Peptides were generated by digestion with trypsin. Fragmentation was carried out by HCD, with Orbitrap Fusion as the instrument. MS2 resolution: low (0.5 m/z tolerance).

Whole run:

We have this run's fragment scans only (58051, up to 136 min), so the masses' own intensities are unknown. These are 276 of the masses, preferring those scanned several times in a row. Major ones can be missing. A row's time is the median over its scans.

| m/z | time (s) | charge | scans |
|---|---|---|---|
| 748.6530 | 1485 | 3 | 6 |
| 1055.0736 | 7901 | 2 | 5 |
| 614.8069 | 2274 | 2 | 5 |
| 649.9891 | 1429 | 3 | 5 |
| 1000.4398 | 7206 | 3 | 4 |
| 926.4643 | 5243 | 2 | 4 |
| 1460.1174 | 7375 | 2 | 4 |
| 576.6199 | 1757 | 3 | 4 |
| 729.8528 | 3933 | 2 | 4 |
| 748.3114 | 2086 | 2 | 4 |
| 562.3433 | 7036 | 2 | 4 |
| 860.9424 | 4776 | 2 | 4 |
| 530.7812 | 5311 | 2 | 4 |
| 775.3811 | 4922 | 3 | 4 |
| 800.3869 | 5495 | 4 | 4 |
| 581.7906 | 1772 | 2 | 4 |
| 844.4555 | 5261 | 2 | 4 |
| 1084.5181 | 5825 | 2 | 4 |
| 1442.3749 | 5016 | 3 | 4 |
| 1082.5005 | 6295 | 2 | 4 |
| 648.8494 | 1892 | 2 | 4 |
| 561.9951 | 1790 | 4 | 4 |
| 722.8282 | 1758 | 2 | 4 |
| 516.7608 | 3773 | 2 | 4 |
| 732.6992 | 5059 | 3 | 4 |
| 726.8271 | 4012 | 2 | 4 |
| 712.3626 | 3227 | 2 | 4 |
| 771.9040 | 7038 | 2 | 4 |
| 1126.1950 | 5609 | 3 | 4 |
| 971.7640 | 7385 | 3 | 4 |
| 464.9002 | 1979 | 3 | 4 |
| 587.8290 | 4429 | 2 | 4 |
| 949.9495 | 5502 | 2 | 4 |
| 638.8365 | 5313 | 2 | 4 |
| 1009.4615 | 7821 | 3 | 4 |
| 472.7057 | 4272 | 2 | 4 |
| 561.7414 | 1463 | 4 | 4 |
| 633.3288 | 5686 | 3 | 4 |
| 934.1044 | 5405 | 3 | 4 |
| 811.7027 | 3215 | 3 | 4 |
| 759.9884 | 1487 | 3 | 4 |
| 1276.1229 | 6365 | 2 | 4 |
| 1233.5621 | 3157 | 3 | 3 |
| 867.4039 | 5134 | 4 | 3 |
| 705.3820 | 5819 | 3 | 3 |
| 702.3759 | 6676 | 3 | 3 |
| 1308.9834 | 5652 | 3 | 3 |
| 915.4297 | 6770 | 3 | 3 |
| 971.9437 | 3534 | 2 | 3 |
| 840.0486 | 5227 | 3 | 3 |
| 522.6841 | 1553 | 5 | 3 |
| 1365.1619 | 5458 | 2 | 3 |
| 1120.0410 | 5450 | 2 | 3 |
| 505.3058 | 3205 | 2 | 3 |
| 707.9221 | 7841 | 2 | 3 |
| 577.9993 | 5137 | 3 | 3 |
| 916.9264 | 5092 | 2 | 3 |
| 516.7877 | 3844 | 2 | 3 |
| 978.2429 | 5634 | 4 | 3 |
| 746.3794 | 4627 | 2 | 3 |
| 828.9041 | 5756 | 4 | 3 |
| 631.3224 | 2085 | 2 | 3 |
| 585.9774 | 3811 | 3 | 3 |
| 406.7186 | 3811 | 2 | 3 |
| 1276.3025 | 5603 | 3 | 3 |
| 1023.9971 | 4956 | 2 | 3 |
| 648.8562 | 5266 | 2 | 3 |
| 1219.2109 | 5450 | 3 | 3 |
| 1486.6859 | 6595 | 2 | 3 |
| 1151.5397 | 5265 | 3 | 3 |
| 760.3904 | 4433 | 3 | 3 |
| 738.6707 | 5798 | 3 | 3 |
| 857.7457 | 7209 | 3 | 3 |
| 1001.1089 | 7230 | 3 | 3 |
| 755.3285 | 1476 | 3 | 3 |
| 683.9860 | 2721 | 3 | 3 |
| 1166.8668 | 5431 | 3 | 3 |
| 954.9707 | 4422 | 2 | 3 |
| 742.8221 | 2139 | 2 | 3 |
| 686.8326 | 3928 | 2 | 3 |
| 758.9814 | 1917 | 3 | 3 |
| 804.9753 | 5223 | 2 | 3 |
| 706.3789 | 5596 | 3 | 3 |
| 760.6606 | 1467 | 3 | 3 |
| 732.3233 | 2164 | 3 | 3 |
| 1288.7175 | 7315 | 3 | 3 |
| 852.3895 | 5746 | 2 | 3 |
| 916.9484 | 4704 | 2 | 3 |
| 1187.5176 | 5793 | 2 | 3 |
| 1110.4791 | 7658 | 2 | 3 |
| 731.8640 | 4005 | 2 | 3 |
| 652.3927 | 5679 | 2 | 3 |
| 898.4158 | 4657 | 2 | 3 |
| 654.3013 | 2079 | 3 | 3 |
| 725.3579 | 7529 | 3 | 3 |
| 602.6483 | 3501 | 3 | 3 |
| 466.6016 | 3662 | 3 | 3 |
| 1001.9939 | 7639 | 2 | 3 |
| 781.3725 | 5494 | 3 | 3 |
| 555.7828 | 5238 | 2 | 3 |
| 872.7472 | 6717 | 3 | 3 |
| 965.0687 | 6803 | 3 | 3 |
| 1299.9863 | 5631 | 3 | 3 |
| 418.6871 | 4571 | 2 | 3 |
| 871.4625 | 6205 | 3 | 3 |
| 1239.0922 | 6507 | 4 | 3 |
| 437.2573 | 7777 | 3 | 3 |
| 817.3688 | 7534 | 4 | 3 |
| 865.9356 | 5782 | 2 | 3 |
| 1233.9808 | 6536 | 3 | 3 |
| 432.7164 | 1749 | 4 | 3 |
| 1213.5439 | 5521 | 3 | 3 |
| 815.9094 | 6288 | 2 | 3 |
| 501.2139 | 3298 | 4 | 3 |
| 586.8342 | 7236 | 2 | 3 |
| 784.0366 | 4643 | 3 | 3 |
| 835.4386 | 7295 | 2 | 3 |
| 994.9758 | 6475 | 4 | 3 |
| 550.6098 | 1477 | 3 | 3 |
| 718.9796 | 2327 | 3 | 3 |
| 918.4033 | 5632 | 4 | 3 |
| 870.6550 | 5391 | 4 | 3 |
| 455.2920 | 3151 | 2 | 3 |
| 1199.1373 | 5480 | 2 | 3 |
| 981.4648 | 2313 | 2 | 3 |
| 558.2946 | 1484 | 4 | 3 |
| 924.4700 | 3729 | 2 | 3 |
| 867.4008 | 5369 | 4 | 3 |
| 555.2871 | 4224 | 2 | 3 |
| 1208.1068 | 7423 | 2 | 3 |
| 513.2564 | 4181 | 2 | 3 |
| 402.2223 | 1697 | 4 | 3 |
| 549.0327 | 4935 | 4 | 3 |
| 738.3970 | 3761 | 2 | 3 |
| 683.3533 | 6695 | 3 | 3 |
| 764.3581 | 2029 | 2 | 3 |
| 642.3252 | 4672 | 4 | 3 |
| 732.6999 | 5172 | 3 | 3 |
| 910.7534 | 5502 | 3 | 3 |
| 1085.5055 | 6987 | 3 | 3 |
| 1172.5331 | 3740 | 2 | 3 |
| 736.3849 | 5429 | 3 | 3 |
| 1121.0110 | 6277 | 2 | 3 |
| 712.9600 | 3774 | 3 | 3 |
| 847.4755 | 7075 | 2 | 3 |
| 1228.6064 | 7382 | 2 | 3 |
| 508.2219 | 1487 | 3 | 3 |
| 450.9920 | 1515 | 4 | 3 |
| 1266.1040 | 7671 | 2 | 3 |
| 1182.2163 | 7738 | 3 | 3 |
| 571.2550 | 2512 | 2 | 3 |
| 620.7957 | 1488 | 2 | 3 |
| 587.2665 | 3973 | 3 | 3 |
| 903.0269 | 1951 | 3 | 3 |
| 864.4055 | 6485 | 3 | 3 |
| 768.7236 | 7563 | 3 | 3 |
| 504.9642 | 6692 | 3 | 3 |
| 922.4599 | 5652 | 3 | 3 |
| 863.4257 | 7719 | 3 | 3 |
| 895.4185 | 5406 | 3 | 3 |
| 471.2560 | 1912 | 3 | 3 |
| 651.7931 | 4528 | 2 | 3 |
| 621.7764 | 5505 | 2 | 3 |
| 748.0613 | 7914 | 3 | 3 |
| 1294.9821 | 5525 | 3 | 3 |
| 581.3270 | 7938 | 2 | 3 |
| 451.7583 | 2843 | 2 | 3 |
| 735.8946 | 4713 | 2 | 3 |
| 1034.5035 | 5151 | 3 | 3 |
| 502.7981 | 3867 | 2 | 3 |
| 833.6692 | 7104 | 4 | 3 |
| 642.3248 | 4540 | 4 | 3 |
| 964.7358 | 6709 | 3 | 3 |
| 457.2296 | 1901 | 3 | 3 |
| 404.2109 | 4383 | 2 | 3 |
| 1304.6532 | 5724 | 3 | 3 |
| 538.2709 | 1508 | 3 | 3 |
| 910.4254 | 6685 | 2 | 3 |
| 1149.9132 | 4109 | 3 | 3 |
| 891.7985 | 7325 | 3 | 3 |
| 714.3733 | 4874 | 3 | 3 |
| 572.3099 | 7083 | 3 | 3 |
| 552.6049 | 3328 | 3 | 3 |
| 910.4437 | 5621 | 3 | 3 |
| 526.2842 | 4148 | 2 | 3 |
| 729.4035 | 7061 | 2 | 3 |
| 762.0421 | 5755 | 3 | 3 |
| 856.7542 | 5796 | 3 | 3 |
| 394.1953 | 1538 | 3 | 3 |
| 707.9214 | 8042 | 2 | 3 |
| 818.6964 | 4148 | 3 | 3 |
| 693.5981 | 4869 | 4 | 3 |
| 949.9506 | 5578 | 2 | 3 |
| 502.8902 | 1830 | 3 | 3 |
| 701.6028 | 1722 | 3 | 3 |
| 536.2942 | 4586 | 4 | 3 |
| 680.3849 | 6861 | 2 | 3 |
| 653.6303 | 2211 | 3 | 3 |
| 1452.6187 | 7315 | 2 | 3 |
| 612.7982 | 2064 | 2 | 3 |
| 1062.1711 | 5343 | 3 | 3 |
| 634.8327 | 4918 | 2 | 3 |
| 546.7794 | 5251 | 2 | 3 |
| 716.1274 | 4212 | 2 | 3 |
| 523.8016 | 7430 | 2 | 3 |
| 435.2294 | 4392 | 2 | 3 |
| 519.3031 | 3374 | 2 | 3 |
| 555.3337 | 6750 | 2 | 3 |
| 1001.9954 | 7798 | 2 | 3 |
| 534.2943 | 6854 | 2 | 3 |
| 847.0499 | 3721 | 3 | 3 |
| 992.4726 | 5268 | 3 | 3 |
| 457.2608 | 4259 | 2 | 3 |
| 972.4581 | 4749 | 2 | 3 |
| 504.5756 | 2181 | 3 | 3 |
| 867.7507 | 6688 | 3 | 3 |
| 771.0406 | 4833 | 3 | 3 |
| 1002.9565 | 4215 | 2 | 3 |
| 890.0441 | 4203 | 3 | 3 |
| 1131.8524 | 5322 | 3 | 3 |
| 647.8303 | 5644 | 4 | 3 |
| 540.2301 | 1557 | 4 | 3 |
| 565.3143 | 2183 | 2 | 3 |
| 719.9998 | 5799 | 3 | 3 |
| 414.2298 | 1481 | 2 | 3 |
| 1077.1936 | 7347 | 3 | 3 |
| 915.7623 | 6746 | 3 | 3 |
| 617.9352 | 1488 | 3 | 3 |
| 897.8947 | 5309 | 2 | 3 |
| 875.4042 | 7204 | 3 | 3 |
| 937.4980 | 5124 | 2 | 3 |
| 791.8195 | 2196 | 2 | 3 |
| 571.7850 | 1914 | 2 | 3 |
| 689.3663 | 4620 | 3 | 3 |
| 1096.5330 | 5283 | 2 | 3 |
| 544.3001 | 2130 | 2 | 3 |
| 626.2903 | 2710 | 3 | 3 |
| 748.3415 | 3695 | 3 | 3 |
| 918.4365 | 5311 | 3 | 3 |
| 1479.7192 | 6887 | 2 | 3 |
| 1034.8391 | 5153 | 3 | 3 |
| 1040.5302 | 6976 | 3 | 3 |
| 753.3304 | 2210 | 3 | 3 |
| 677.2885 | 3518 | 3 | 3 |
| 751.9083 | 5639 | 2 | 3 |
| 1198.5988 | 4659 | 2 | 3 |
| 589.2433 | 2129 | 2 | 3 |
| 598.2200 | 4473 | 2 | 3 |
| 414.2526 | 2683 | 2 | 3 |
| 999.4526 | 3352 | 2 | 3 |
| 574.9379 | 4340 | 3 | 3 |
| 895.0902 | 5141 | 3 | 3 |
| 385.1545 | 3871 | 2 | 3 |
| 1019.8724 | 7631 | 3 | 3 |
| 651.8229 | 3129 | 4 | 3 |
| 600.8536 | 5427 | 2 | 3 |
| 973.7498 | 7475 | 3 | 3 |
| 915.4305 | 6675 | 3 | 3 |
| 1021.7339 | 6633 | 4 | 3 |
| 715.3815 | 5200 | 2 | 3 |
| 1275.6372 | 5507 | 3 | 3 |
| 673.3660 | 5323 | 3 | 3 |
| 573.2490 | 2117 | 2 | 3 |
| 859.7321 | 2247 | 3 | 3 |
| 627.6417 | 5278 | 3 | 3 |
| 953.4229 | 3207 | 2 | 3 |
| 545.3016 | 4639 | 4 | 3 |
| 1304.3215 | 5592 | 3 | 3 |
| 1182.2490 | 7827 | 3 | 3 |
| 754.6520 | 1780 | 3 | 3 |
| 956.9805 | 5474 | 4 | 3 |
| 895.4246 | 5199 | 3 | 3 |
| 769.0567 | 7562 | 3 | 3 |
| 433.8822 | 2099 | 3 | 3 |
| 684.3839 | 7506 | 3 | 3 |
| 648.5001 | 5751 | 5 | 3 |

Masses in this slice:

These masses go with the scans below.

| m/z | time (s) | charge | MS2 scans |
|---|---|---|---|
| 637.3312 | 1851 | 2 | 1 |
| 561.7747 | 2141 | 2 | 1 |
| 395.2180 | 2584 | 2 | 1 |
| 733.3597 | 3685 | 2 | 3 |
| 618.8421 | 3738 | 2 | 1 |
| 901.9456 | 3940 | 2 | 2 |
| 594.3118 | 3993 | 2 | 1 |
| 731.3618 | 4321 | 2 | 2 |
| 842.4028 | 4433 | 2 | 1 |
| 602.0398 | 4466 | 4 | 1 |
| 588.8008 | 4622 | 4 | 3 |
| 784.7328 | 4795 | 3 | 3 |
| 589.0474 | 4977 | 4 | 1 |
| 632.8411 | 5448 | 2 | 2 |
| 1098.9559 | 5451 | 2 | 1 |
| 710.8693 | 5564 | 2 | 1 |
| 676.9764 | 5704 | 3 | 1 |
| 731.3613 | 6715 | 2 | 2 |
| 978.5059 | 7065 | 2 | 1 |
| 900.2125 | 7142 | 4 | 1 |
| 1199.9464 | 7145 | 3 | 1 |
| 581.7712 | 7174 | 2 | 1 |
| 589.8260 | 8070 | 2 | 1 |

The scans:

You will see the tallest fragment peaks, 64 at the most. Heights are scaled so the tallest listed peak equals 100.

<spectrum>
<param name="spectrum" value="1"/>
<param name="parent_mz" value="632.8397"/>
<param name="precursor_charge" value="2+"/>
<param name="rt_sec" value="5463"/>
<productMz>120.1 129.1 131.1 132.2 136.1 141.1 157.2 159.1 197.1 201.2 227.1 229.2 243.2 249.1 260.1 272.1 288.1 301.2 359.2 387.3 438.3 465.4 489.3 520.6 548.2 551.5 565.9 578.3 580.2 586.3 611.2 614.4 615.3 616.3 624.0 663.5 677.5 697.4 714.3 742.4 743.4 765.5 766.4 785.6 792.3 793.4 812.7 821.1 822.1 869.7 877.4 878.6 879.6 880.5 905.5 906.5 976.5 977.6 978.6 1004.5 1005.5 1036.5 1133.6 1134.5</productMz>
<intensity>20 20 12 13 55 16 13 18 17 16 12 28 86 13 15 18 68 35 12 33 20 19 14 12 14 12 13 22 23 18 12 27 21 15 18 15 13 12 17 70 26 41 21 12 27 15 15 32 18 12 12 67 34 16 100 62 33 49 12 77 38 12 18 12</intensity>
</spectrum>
Candidate: [+27.9949]-QMVIDVLHPGK - 90%
Marked peaks: 129.1 = a1 or y1-18; 157.2 = b1; 260.1 = a2; 288.1 = b2; 301.2 = y3; 359.2 = a3; 387.3 = b3; 438.3 = y4; 624.0 = p-18(2+); 697.4 = b6-17; 714.3 = b6; 765.5 = y7; 766.4 = y7 13C; 878.6 = y8; 879.6 = y8 13C; 977.6 = y9; 978.6 = y9 13C

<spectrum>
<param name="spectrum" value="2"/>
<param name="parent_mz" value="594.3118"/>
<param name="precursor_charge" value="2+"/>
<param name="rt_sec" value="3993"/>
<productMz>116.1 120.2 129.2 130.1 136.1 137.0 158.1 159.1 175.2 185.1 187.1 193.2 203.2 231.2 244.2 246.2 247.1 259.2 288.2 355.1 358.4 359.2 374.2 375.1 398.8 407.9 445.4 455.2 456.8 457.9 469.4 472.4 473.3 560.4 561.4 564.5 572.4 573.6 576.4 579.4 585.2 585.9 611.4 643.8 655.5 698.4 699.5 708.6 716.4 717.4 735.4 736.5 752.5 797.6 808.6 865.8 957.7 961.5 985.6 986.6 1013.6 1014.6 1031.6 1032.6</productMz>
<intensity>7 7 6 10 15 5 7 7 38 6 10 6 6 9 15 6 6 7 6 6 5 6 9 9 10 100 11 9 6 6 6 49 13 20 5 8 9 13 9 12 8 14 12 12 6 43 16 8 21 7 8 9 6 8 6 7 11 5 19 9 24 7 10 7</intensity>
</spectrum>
Candidate: [-17.0265]-QFDVSRPSLR - 99%
Marked peaks: 120.2 = imm(F); 158.1 = y1-17; 175.2 = y1; 231.2 = a2; 259.2 = b2; 288.2 = y2; 374.2 = b3; 407.9 = y7(2+); 445.4 = a4; 455.2 = b4-18; 472.4 = y4; 473.3 = b4; 560.4 = b5; 561.4 = b5 13C; 611.4 = y5-17; 698.4 = b6-18 or y6-17; 716.4 = b6; 717.4 = b6 13C; 797.6 = y7-17; 985.6 = a9; 1013.6 = b9; 1014.6 = b9 13C

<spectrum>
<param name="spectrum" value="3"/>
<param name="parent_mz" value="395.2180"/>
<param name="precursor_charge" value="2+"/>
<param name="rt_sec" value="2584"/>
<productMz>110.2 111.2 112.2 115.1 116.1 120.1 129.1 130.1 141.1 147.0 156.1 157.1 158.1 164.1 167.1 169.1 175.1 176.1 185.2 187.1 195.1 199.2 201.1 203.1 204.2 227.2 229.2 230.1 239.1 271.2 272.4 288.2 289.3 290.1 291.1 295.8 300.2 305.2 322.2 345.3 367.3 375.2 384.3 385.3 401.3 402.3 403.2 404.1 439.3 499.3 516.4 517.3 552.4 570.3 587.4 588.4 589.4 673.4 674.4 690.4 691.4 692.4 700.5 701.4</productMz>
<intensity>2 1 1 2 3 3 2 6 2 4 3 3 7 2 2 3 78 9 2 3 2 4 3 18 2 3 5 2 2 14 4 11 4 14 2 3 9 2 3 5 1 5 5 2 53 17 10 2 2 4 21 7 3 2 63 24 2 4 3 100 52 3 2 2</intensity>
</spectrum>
Candidate: VCADLIR - 90%
Marked peaks: 158.1 = y1-17; 175.1 = a2 or y1; 203.1 = b2; 271.2 = y2-17; 288.2 = y2; 384.3 = y3-17; 401.3 = y3; 402.3 = y3 13C; 516.4 = y4; 517.3 = y4 13C; 587.4 = y5; 588.4 = y5 13C; 673.4 = y6-17; 690.4 = y6; 691.4 = y6 13C

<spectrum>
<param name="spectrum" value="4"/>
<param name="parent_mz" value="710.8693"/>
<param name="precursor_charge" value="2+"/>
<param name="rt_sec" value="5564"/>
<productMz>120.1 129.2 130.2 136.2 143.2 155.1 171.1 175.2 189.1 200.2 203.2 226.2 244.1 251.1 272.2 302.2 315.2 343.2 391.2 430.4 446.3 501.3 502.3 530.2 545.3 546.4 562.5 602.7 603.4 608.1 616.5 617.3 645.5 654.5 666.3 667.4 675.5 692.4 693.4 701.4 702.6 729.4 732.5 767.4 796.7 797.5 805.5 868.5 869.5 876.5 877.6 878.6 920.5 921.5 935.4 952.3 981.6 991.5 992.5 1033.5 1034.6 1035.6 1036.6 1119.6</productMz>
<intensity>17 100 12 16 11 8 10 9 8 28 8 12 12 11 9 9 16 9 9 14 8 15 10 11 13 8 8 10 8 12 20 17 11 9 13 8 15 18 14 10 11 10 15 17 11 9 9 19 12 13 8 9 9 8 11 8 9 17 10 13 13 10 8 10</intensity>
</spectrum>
Candidate: AKDADDLFDKLGI - 99%
Marked peaks: 120.1 = imm(F); 171.1 = y2-18; 189.1 = y2; 200.2 = b2; 302.2 = y3; 315.2 = b3; 430.4 = y4; 501.3 = b5; 545.3 = y5; 675.5 = y12(2+) or y6-17; 692.4 = y6; 729.4 = b7; 805.5 = y7; 876.5 = b8; 877.6 = b8 13C; 920.5 = y8; 991.5 = b9; 992.5 = b9 13C; 1035.6 = y9; 1036.6 = y9 13C; 1119.6 = b10

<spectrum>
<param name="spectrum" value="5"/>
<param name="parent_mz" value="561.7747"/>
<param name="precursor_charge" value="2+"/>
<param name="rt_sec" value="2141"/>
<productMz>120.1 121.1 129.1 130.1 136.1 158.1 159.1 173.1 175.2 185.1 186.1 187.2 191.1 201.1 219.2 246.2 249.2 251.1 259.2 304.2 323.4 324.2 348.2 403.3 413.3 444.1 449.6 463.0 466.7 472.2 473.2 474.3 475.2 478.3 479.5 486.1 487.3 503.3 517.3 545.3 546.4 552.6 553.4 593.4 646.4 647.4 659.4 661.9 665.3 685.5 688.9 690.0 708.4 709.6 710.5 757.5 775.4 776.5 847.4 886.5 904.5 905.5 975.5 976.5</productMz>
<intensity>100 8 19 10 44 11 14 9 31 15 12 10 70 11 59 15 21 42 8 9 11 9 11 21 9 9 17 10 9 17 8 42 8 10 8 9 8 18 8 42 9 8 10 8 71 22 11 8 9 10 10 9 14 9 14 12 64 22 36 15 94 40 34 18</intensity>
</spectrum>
Candidate: FAEETAAVER - 99%
Marked peaks: 158.1 = y1-17; 175.2 = y1; 191.1 = a2; 201.1 = b2-18; 219.2 = b2; 304.2 = y2; 348.2 = b3; 403.3 = y3; 474.3 = y4; 475.2 = y4 13C; 545.3 = y5; 546.4 = y5 13C; 646.4 = y6; 647.4 = y6 13C; 757.5 = y7-18; 775.4 = y7; 776.5 = y7 13C; 904.5 = y8; 905.5 = y8 13C; 975.5 = y9; 976.5 = y9 13C

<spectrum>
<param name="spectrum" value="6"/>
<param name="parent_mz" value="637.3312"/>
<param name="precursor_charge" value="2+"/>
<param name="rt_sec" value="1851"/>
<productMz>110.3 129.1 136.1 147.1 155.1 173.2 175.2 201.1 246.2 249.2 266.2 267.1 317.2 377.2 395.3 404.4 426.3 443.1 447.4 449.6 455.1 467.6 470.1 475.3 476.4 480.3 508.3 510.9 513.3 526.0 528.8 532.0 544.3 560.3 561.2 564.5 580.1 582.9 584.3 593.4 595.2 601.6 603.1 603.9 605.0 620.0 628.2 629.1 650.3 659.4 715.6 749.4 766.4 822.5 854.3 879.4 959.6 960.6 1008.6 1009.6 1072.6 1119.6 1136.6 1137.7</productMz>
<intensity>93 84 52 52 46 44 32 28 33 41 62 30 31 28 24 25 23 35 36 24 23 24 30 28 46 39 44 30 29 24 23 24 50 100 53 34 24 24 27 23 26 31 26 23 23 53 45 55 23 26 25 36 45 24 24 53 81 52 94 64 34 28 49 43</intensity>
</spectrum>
Candidate: HQEIYQASGLK - 99%
Marked peaks: 129.1 = y1-18; 136.1 = imm(Y); 147.1 = y1; 266.2 = b2; 317.2 = y3; 377.2 = b3-18; 395.3 = b3; 404.4 = y4; 475.3 = y5; 480.3 = a4; 508.3 = b4; 628.2 = p-18(2+); 766.4 = y7; 879.4 = y8; 1008.6 = y9; 1009.6 = y9 13C; 1119.6 = y10-17; 1136.6 = y10; 1137.7 = y10 13C

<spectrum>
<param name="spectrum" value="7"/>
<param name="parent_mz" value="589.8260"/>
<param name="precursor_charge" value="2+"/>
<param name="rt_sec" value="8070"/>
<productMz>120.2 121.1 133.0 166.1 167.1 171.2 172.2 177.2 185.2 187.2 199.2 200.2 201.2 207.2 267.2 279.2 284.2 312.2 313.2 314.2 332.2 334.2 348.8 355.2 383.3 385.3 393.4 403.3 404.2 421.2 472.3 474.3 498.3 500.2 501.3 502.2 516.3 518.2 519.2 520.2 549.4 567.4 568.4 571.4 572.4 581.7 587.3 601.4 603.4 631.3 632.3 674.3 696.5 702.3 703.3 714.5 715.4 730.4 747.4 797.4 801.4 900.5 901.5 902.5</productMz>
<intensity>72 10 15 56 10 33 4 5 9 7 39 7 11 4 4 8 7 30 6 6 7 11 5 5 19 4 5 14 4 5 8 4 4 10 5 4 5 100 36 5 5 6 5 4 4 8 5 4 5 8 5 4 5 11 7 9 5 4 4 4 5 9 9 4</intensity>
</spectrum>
Candidate: VVIAPSFADIF - 99%
Marked peaks: 120.2 = imm(F); 166.1 = y1; 171.2 = a2; 199.2 = b2; 279.2 = y2; 284.2 = a3; 312.2 = b3; 355.2 = a4; 383.3 = b4; 549.4 = b6-18; 567.4 = b6; 696.5 = b7-18; 714.5 = b7; 715.4 = b7 13C; 900.5 = b9

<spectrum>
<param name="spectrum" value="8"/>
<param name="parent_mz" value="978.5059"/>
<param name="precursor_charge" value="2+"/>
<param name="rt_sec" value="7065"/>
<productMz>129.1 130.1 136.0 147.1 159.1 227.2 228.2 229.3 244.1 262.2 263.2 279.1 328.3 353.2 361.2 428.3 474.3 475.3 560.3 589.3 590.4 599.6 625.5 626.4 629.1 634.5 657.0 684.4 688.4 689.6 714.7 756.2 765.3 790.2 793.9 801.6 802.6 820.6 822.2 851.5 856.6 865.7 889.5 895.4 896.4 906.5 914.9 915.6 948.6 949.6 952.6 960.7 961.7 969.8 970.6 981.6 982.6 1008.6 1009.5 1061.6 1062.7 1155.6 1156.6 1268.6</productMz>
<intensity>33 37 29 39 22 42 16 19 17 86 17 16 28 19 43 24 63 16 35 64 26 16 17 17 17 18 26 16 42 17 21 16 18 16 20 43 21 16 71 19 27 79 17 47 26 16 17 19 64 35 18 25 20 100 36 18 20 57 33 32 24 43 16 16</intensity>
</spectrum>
Candidate: [+27.9949]-VVSGGTDNHLFLVDLVDK - 85%
Marked peaks: 129.1 = y1-18; 130.1 = y1-17; 147.1 = y1; 227.2 = b2; 244.1 = y2-18; 262.2 = y2; 353.2 = b4-18; 361.2 = y3; 428.3 = b5; 474.3 = y4; 475.3 = y4 13C; 589.3 = y5; 590.4 = y5 13C; 657.0 = y11(2+); 684.4 = b13(2+); 688.4 = y6; 689.6 = y6 13C; 714.7 = y12(2+); 801.6 = y7; 802.6 = y7 13C; 822.2 = y15(2+); 856.6 = y16-18(2+); 865.7 = y16(2+); 895.4 = b9; 896.4 = b9 13C; 948.6 = y8; 949.6 = y8 13C; 969.8 = p-18(2+); 1008.6 = b10; 1009.5 = b10 13C; 1061.6 = y9; 1062.7 = y9 13C; 1155.6 = b11; 1156.6 = b11 13C; 1268.6 = b12

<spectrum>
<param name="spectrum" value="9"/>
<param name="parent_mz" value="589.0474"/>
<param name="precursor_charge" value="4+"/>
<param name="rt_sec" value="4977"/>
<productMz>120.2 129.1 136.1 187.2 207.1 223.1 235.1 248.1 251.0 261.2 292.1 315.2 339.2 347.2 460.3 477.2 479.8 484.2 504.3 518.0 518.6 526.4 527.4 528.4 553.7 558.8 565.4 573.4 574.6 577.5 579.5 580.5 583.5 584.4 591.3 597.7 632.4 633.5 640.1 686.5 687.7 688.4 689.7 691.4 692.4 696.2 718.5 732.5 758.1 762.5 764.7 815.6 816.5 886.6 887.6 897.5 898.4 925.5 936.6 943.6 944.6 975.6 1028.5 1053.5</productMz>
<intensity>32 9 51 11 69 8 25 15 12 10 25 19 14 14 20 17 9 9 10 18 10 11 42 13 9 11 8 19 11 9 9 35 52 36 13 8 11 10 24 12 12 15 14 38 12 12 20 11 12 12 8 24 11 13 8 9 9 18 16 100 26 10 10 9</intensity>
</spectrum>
Candidate: RHNN[+0.9840]QGESELIVGNLTLNMGR - 35%; or RHN[+0.9840]NQGESELIVGNLTLNMGR - 30%; or RHNNQ[+0.9840]GESELIVGNLTLNMGR - 10%
Marked peaks (top candidate): 129.1 = a1; 477.2 = y4; 527.4 = b9(2+); 583.5 = b10(2+); 691.4 = y6; 692.4 = y6 13C; 718.5 = b13(2+); 975.6 = y9; 1053.5 = b9

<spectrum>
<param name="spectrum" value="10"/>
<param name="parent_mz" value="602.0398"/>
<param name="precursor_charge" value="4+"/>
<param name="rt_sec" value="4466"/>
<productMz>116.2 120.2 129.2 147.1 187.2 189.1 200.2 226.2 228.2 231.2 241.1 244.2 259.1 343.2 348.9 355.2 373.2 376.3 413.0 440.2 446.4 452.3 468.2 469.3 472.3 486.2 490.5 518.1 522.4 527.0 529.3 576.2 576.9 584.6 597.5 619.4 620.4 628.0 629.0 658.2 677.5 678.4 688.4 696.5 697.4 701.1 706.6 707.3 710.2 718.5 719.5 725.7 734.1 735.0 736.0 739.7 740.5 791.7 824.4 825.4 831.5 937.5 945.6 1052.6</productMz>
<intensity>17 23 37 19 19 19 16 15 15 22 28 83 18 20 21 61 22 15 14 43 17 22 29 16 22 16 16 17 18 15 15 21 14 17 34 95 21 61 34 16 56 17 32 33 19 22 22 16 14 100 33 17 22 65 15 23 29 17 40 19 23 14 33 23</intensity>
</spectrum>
Candidate: STVGHDLNLDVCSKCHPFFTGK - 90%
Marked peaks: 120.2 = imm(F); 129.2 = y1-18; 147.1 = y1; 187.2 = y2-17; 189.1 = b2; 348.9 = y6(2+); 452.3 = y4; 527.0 = b10(2+); 576.2 = b11(2+) or y10(2+); 628.0 = y11(2+) or b12(2+); 677.5 = y12(2+); 696.5 = y6; 697.4 = y6 13C; 710.2 = b7; 735.0 = y13(2+) or b20(3+); 791.7 = y14(2+); 824.4 = b8; 825.4 = b8 13C; 937.5 = b9; 1052.6 = b10

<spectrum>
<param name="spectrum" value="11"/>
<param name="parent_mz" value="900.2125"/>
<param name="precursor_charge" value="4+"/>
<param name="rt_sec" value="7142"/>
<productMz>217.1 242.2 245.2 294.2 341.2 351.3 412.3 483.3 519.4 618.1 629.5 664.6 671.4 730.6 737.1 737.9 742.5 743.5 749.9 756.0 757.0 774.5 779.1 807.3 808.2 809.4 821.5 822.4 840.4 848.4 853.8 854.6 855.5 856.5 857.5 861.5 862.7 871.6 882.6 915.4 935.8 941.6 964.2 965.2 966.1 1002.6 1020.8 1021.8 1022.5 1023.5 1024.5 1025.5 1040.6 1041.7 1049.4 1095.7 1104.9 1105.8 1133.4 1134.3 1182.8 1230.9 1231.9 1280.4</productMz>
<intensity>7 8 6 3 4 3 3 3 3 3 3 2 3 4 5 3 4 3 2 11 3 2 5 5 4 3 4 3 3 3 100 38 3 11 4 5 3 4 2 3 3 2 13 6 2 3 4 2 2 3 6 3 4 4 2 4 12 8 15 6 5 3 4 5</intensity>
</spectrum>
Candidate: LQVAAGMANPSPPVGPALGQQGVNIMEFCK[+42.0470]AFNAK - 30%
Marked peaks: 242.2 = b2; 341.2 = b3; 483.3 = b5; 671.4 = b7; 742.5 = b8; 756.0 = y21(3+); 853.8 = y24(3+); 856.5 = b9; 857.5 = b9 13C; 964.2 = y17(2+); 1022.5 = b11-18; 1023.5 = b11-17; 1040.6 = b11; 1104.9 = y20(2+); 1133.4 = y21(2+); 1182.8 = y22(2+)

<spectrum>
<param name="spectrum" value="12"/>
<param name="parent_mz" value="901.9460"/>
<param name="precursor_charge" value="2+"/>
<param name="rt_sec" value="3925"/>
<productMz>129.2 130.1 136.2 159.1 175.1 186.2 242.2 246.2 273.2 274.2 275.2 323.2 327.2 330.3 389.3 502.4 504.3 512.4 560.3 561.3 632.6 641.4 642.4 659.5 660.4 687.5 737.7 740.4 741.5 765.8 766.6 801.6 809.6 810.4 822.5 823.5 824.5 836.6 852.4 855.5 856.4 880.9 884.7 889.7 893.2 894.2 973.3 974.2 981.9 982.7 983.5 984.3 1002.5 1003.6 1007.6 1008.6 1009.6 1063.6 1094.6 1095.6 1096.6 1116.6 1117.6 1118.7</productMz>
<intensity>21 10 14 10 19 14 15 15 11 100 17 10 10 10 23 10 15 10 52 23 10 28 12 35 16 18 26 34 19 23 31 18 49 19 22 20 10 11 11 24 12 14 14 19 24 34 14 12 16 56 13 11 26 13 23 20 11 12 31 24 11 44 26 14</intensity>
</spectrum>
Candidate: GKSGPLFNFDVHDDVR - 99%
Marked peaks: 175.1 = y1; 186.2 = b2; 273.2 = b3; 274.2 = y2; 330.3 = b4; 389.3 = y3; 504.3 = y4; 512.4 = a6; 632.6 = y10(2+); 641.4 = y5; 642.4 = y5 13C; 659.5 = a7; 687.5 = b7; 740.4 = y6; 741.5 = y6 13C; 801.6 = b8; 809.6 = y14(2+); 855.5 = y7; 856.4 = y7 13C; 893.2 = p-18(2+); 1002.5 = y8; 1003.6 = y8 13C; 1063.6 = b10; 1116.6 = y9; 1117.6 = y9 13C

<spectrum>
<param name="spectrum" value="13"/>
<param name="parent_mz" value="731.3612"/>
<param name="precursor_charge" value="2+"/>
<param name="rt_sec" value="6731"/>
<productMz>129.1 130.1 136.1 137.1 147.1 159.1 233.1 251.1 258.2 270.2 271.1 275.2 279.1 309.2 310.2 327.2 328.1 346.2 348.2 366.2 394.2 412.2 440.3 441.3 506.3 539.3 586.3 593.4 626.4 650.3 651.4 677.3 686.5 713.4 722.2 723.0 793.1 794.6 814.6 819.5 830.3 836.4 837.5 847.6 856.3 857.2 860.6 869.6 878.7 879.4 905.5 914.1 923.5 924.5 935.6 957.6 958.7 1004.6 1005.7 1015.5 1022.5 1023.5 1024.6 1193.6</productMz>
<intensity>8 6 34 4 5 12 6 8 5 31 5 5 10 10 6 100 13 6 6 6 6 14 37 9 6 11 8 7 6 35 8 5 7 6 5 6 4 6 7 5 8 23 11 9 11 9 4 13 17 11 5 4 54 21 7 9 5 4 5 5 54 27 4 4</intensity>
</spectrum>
Candidate: [+27.9949]-LQGIVSWGSGCAQK - 40%
Marked peaks: 129.1 = y1-18; 147.1 = y1; 159.1 = imm(W); 258.2 = y2-17; 270.2 = b2; 275.2 = y2; 309.2 = b3-18; 327.2 = b3; 346.2 = y3; 412.2 = a4; 440.3 = b4; 441.3 = b4 13C; 506.3 = y5; 539.3 = b5; 593.4 = y6; 626.4 = b6; 650.3 = y7; 651.4 = y7 13C; 794.6 = b7-18; 819.5 = y8-17; 836.4 = y8; 837.5 = y8 13C; 869.6 = b8; 905.5 = y9-18; 923.5 = y9; 924.5 = y9 13C; 1004.6 = y10-18; 1022.5 = y10; 1023.5 = y10 13C

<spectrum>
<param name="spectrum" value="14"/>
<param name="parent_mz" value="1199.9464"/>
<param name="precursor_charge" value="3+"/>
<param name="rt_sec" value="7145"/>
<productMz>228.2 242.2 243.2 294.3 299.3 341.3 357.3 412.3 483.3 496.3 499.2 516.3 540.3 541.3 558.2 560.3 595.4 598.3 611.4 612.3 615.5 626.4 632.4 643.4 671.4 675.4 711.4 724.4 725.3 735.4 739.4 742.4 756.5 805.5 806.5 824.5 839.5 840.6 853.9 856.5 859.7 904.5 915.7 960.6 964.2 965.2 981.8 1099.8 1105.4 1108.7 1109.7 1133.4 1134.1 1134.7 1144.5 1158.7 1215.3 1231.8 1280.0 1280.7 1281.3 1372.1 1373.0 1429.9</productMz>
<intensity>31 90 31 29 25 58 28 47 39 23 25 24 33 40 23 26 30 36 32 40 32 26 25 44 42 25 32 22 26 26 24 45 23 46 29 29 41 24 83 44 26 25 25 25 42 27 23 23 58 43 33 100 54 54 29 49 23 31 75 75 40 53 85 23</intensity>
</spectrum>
Candidate: LQVAAGMANPSPPVGPALGQQGVNIMEFCK[+42.0470]AFNAK - 20%; or LQVAAGMANPSPPVGPALGQQGVNIMEFCKAFNAK[+42.0470] - 15%
Marked peaks (top candidate): 242.2 = b2; 341.3 = b3; 412.3 = b4; 483.3 = b5; 540.3 = b6; 643.4 = y17(3+) or a7; 671.4 = b7; 724.4 = b8-18; 725.3 = b8-17; 742.4 = b8; 805.5 = y7-18; 839.5 = b9-17; 840.6 = b9-17 13C; 853.9 = y24(3+); 856.5 = b9; 964.2 = y17(2+); 1133.4 = y21(2+); 1280.0 = y24(2+); 1372.1 = y26(2+)

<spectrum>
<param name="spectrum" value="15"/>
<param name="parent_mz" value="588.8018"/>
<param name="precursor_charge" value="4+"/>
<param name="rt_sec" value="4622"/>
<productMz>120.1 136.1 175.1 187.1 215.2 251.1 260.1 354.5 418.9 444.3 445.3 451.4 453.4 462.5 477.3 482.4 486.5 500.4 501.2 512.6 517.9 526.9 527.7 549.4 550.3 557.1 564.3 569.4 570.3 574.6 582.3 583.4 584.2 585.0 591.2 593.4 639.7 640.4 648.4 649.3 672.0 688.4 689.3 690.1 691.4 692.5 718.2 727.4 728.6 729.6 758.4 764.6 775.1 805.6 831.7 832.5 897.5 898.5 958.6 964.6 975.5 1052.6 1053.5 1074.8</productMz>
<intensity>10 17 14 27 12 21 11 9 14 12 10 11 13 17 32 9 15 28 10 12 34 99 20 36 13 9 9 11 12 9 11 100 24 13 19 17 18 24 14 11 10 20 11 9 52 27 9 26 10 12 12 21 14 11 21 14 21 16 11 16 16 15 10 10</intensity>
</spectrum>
Candidate: RHNNQGESELIVGNLTLNMGR - 99%
Marked peaks: 175.1 = y1; 354.5 = b6(2+); 418.9 = b7(2+); 462.5 = b8(2+); 477.3 = y4; 517.9 = b9-18(2+); 526.9 = b9(2+); 583.4 = b10(2+); 639.7 = b11(2+); 691.4 = y6; 692.5 = y6 13C; 718.2 = b13(2+); 775.1 = b14(2+); 831.7 = b15(2+); 975.5 = y9; 1052.6 = b9; 1053.5 = b9 13C; 1074.8 = y10

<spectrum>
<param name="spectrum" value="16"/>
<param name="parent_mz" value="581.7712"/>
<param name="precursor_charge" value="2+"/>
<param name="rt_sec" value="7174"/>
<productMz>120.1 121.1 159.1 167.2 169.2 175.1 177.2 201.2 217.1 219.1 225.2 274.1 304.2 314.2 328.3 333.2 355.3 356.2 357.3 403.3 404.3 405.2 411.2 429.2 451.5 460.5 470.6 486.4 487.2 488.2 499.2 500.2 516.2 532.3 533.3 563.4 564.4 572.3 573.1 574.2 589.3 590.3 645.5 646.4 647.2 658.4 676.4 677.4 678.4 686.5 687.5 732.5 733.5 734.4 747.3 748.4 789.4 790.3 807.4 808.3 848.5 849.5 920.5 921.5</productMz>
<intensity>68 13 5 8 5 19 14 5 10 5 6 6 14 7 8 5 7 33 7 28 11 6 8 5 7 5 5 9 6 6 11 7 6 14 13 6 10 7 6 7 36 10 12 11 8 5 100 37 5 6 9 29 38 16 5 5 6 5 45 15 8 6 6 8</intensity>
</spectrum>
Candidate: [-17.0265]-QMLMSWVER - 99%
Marked peaks: 159.1 = imm(W); 175.1 = y1; 225.2 = b2-18; 304.2 = y2; 328.3 = a3; 356.2 = b3; 357.3 = b3 13C; 403.3 = y3; 487.2 = b4; 572.3 = y4-17; 574.2 = b5; 589.3 = y4; 590.3 = y4 13C; 658.4 = y5-18; 676.4 = y5; 677.4 = y5 13C; 789.4 = y6-18; 807.4 = y6; 808.3 = y6 13C; 920.5 = y7

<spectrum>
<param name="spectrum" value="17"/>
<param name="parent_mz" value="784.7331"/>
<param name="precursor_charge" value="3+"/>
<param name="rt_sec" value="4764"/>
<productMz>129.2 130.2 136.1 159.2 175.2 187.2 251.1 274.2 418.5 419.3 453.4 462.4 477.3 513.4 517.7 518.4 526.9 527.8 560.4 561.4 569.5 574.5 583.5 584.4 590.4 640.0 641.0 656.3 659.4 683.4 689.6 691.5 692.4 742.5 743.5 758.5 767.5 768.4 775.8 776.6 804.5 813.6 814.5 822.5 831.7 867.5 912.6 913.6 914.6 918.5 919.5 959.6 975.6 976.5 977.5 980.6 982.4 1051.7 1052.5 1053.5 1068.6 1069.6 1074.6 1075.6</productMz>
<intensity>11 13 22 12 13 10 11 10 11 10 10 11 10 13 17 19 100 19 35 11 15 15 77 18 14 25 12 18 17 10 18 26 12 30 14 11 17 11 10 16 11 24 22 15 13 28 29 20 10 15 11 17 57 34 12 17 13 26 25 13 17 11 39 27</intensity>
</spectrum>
The same neutral mass as scan 15, at another charge, but 2 min later. The peaks in common include that scan's b10(2+), b11(2+), b15(2+), y1, y4, y6, y9 and y10.
Candidate: RHNNQGESELIVGNLTLNMGR - 99%
Marked peaks: 129.2 = a1; 175.2 = y1; 462.4 = b8(2+); 477.3 = y4; 526.9 = b9(2+); 574.5 = b10-18(2+); 583.5 = b10(2+); 590.4 = y5; 640.0 = b11(2+); 689.6 = b12(2+); 691.5 = y6; 692.4 = y6 13C; 804.5 = y7; 831.7 = b15(2+); 918.5 = y8; 919.5 = y8 13C; 975.6 = y9; 976.5 = y9 13C; 1074.6 = y10; 1075.6 = y10 13C

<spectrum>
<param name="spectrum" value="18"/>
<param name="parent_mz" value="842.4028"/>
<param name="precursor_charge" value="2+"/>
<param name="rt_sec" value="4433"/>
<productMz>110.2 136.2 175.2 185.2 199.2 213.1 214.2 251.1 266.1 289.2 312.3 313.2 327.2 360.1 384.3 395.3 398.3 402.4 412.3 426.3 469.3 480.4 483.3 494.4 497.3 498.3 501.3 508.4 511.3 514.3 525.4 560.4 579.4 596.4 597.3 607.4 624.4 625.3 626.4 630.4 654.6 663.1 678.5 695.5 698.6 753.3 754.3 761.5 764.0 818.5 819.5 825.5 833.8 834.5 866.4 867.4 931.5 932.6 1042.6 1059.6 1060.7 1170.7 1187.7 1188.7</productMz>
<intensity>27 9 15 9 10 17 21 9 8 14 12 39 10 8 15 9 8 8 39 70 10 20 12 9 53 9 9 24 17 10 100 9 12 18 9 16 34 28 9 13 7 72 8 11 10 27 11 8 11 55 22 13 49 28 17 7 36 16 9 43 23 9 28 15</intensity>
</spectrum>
Candidate: [+27.9949]-EMAHQQIGMEVLNR - 85%
Marked peaks: 110.2 = imm(H); 175.2 = y1; 289.2 = b2 or y2; 360.1 = b3; 384.3 = y3-18; 402.4 = y3; 469.3 = a4; 483.3 = y4-18; 497.3 = b4; 498.3 = b4 13C; 501.3 = y4; 625.3 = b5; 626.4 = b5 13C; 630.4 = y5; 663.1 = y11(2+); 698.6 = y12(2+) or b12(2+); 753.3 = b6; 754.3 = b6 13C; 761.5 = y6; 764.0 = y13(2+); 818.5 = y7; 819.5 = y7 13C; 833.8 = p-18(2+); 866.4 = b7; 867.4 = b7 13C; 931.5 = y8; 932.6 = y8 13C; 1042.6 = y9-17; 1059.6 = y9; 1060.7 = y9 13C; 1187.7 = y10; 1188.7 = y10 13C

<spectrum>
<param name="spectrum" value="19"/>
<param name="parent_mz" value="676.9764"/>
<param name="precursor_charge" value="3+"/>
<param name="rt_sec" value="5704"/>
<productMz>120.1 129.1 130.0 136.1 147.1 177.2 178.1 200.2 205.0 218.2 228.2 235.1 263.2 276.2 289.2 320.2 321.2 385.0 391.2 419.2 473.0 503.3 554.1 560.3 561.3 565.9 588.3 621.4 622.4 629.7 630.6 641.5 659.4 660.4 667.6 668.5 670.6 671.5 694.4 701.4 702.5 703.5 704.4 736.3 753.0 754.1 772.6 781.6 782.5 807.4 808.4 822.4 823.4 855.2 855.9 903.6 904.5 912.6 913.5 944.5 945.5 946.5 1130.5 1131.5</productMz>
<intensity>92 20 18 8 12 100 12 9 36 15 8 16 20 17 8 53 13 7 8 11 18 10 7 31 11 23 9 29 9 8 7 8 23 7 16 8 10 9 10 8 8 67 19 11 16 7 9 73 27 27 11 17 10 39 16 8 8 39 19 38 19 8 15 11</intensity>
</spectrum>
Candidate: GFDFGVFQWHADGSSTAAK at M+1 - 65%; or GFDFGVFQ[+0.9840]WHADGSSTAAK - 15%
Marked peaks (top candidate): 120.1 = imm(F); 147.1 = y1; 177.2 = a2; 200.2 = y2-18; 205.0 = b2; 218.2 = y2; 289.2 = y3; 320.2 = b3; 473.0 = y10(2+); 565.9 = y11(2+); 621.4 = y7 or y12-17(2+); 629.7 = y12(2+); 694.4 = y13-18(2+); 703.5 = y13(2+); 736.3 = y8; 753.0 = y14(2+); 781.6 = y15(2+); 807.4 = y9; 808.4 = y9 13C; 855.2 = y16(2+); 912.6 = y17(2+); 944.5 = y10; 945.5 = y10 13C; 1130.5 = y11; 1131.5 = y11 13C

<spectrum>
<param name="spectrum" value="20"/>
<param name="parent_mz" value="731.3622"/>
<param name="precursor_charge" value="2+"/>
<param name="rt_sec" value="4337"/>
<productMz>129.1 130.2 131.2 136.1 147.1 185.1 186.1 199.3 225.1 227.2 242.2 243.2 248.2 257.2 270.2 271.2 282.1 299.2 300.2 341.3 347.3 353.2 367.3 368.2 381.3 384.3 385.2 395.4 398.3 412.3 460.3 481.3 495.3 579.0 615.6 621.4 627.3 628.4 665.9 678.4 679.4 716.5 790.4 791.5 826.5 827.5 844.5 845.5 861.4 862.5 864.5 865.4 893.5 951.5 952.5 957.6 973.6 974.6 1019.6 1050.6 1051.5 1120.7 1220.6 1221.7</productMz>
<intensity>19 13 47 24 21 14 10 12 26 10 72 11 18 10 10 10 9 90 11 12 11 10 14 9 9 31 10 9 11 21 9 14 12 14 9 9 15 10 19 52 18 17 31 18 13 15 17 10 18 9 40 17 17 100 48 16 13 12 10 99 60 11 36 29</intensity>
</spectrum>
Candidate: LQGIVSWGS[+27.9949]GCAQK - 25%
Marked peaks: 129.1 = y1-18; 147.1 = y1; 225.1 = b2-17; 242.2 = b2; 257.2 = y2-18; 282.1 = b3-17; 299.2 = b3; 384.3 = a4; 395.4 = b4-17; 412.3 = b4; 621.4 = y6; 678.4 = y7; 679.4 = y7 13C; 864.5 = y8; 865.4 = y8 13C; 951.5 = y9; 952.5 = y9 13C; 1050.6 = y10; 1051.5 = y10 13C; 1220.6 = y12; 1221.7 = y12 13C

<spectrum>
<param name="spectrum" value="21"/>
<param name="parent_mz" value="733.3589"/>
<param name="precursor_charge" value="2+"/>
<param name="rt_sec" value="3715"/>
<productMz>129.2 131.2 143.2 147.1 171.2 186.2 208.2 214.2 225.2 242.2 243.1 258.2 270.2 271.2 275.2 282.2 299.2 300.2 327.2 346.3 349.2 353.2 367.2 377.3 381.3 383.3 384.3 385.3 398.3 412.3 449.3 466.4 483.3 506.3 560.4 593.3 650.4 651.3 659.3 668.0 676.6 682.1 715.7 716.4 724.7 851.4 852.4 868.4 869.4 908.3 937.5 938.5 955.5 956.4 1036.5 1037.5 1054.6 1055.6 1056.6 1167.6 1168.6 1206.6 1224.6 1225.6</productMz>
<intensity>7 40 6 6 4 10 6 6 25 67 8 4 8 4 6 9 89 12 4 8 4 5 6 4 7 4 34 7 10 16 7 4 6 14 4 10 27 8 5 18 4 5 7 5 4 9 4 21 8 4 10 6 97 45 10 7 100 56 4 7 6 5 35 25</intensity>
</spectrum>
Candidate: LQGIVSW[+31.9898]GSGCAQK - 40%
Marked peaks: 129.2 = y1-18; 147.1 = y1; 214.2 = a2; 225.2 = b2-17; 242.2 = b2; 258.2 = y2-17; 275.2 = y2; 282.2 = b3-17; 299.2 = b3; 346.3 = y3; 384.3 = a4; 412.3 = b4; 449.3 = y4; 483.3 = a5; 506.3 = y5; 593.3 = y6; 650.4 = y7; 651.3 = y7 13C; 668.0 = y13-18(2+); 851.4 = y8-17; 852.4 = y8-17 13C; 868.4 = y8; 869.4 = y8 13C; 937.5 = y9-18; 955.5 = y9; 956.4 = y9 13C; 1036.5 = y10-18; 1054.6 = y10; 1055.6 = y10 13C; 1167.6 = y11; 1168.6 = y11 13C; 1206.6 = y12-18; 1224.6 = y12; 1225.6 = y12 13C

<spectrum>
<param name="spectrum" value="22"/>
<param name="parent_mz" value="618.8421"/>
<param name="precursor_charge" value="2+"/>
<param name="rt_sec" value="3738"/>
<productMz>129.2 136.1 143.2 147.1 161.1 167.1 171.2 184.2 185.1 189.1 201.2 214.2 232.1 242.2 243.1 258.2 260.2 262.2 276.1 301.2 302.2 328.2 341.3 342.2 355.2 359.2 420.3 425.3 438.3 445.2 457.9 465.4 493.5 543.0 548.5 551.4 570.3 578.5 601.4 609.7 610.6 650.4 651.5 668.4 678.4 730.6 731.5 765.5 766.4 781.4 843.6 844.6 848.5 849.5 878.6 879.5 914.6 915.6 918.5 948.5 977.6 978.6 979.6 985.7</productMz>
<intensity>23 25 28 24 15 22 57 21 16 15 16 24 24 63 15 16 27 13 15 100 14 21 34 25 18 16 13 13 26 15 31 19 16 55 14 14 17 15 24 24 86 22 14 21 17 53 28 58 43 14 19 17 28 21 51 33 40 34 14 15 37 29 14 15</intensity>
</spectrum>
Compared with scan 1, this peptide measures about 28.00 Da lighter. The peaks in common include that scan's y3, y4, y7, y8 and y9. Shifted by that mass: that scan's b2 to 260.2, b3 to 359.2.
Candidate: QMVIDVLHPGK - 99%
Marked peaks: 129.2 = y1-18; 147.1 = y1; 232.1 = a2; 242.2 = b2-18; 260.2 = b2; 301.2 = y3; 341.3 = b3-18; 359.2 = b3; 420.3 = y4-18; 438.3 = y4; 551.4 = y5; 570.3 = b5-17; 609.7 = p-18(2+); 650.4 = y6; 668.4 = b6-18; 765.5 = y7; 781.4 = b7-18; 878.6 = y8; 879.5 = y8 13C; 918.5 = b8-18; 977.6 = y9; 978.6 = y9 13C

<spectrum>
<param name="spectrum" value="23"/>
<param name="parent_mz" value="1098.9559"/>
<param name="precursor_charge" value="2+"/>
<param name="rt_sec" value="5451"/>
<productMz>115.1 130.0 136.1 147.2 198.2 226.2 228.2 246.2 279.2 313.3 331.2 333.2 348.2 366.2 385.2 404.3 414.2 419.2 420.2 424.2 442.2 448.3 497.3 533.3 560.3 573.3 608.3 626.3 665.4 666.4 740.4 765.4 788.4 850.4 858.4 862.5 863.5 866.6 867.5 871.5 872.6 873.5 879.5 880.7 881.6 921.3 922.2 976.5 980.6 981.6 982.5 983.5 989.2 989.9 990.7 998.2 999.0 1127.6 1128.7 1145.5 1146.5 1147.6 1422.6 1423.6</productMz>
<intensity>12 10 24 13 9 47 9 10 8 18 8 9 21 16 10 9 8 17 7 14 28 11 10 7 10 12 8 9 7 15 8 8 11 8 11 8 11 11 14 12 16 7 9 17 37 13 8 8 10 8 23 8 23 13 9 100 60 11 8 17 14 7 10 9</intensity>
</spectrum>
Candidate: TTPQSEMGGYYCNVCDCVVK - 90%
Marked peaks: 136.1 = imm(Y); 147.2 = y1; 228.2 = y2-18; 246.2 = y2; 448.3 = y4; 497.3 = b5-18; 573.3 = y10(2+); 626.3 = b6-18; 666.4 = y6; 765.4 = y7; 862.5 = y8-17; 871.5 = b9-18; 872.6 = b9-17; 873.5 = b9-17 13C; 879.5 = y8; 982.5 = y9; 983.5 = y9 13C; 998.2 = y18(2+); 1145.5 = y10; 1146.5 = y10 13C; 1422.6 = y13; 1423.6 = y13 13C

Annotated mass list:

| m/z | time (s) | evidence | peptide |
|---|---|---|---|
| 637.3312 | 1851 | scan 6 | HQEIYQASGLK |
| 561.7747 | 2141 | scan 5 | FAEETAAVER |
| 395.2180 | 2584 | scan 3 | VCADLIR |
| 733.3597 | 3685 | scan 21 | LQGIVSW[+31.9898]GSGCAQK (only a guess) |
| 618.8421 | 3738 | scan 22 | QMVIDVLHPGK |
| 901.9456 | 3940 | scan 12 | GKSGPLFNFDVHDDVR |
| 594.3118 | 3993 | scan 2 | [-17.0265]-QFDVSRPSLR |
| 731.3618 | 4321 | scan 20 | LQGIVSWGS[+27.9949]GCAQK (only a guess) |
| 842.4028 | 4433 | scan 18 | [+27.9949]-EMAHQQIGMEVLNR |
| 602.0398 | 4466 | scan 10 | STVGHDLNLDVCSKCHPFFTGK |
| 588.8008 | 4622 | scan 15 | RHNNQGESELIVGNLTLNMGR |
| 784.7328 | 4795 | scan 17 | RHNNQGESELIVGNLTLNMGR |
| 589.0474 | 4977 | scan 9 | RHNN[+0.9840]QGESELIVGNLTLNMGR (only a guess) |
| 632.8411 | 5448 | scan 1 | [+27.9949]-QMVIDVLHPGK |
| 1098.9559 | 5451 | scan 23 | TTPQSEMGGYYCNVCDCVVK |
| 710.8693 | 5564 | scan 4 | AKDADDLFDKLGI |
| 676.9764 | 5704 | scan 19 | GFDFGVFQWHADGSSTAAK at M+1 (uncertain) |
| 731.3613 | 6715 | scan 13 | [+27.9949]-LQGIVSWGSGCAQK (only a guess) |
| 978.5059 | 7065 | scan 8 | [+27.9949]-VVSGGTDNHLFLVDLVDK |
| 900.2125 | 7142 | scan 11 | LQVAAGMANPSPPVGPALGQQGVNIMEFCK[+42.0470]AFNAK (only a guess) |
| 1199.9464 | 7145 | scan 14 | LQVAAGMANPSPPVGPALGQQGVNIMEFCK[+42.0470]AFNAK (only a guess) |
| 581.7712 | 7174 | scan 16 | [-17.0265]-QMLMSWVER |
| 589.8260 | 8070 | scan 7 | VVIAPSFADIF |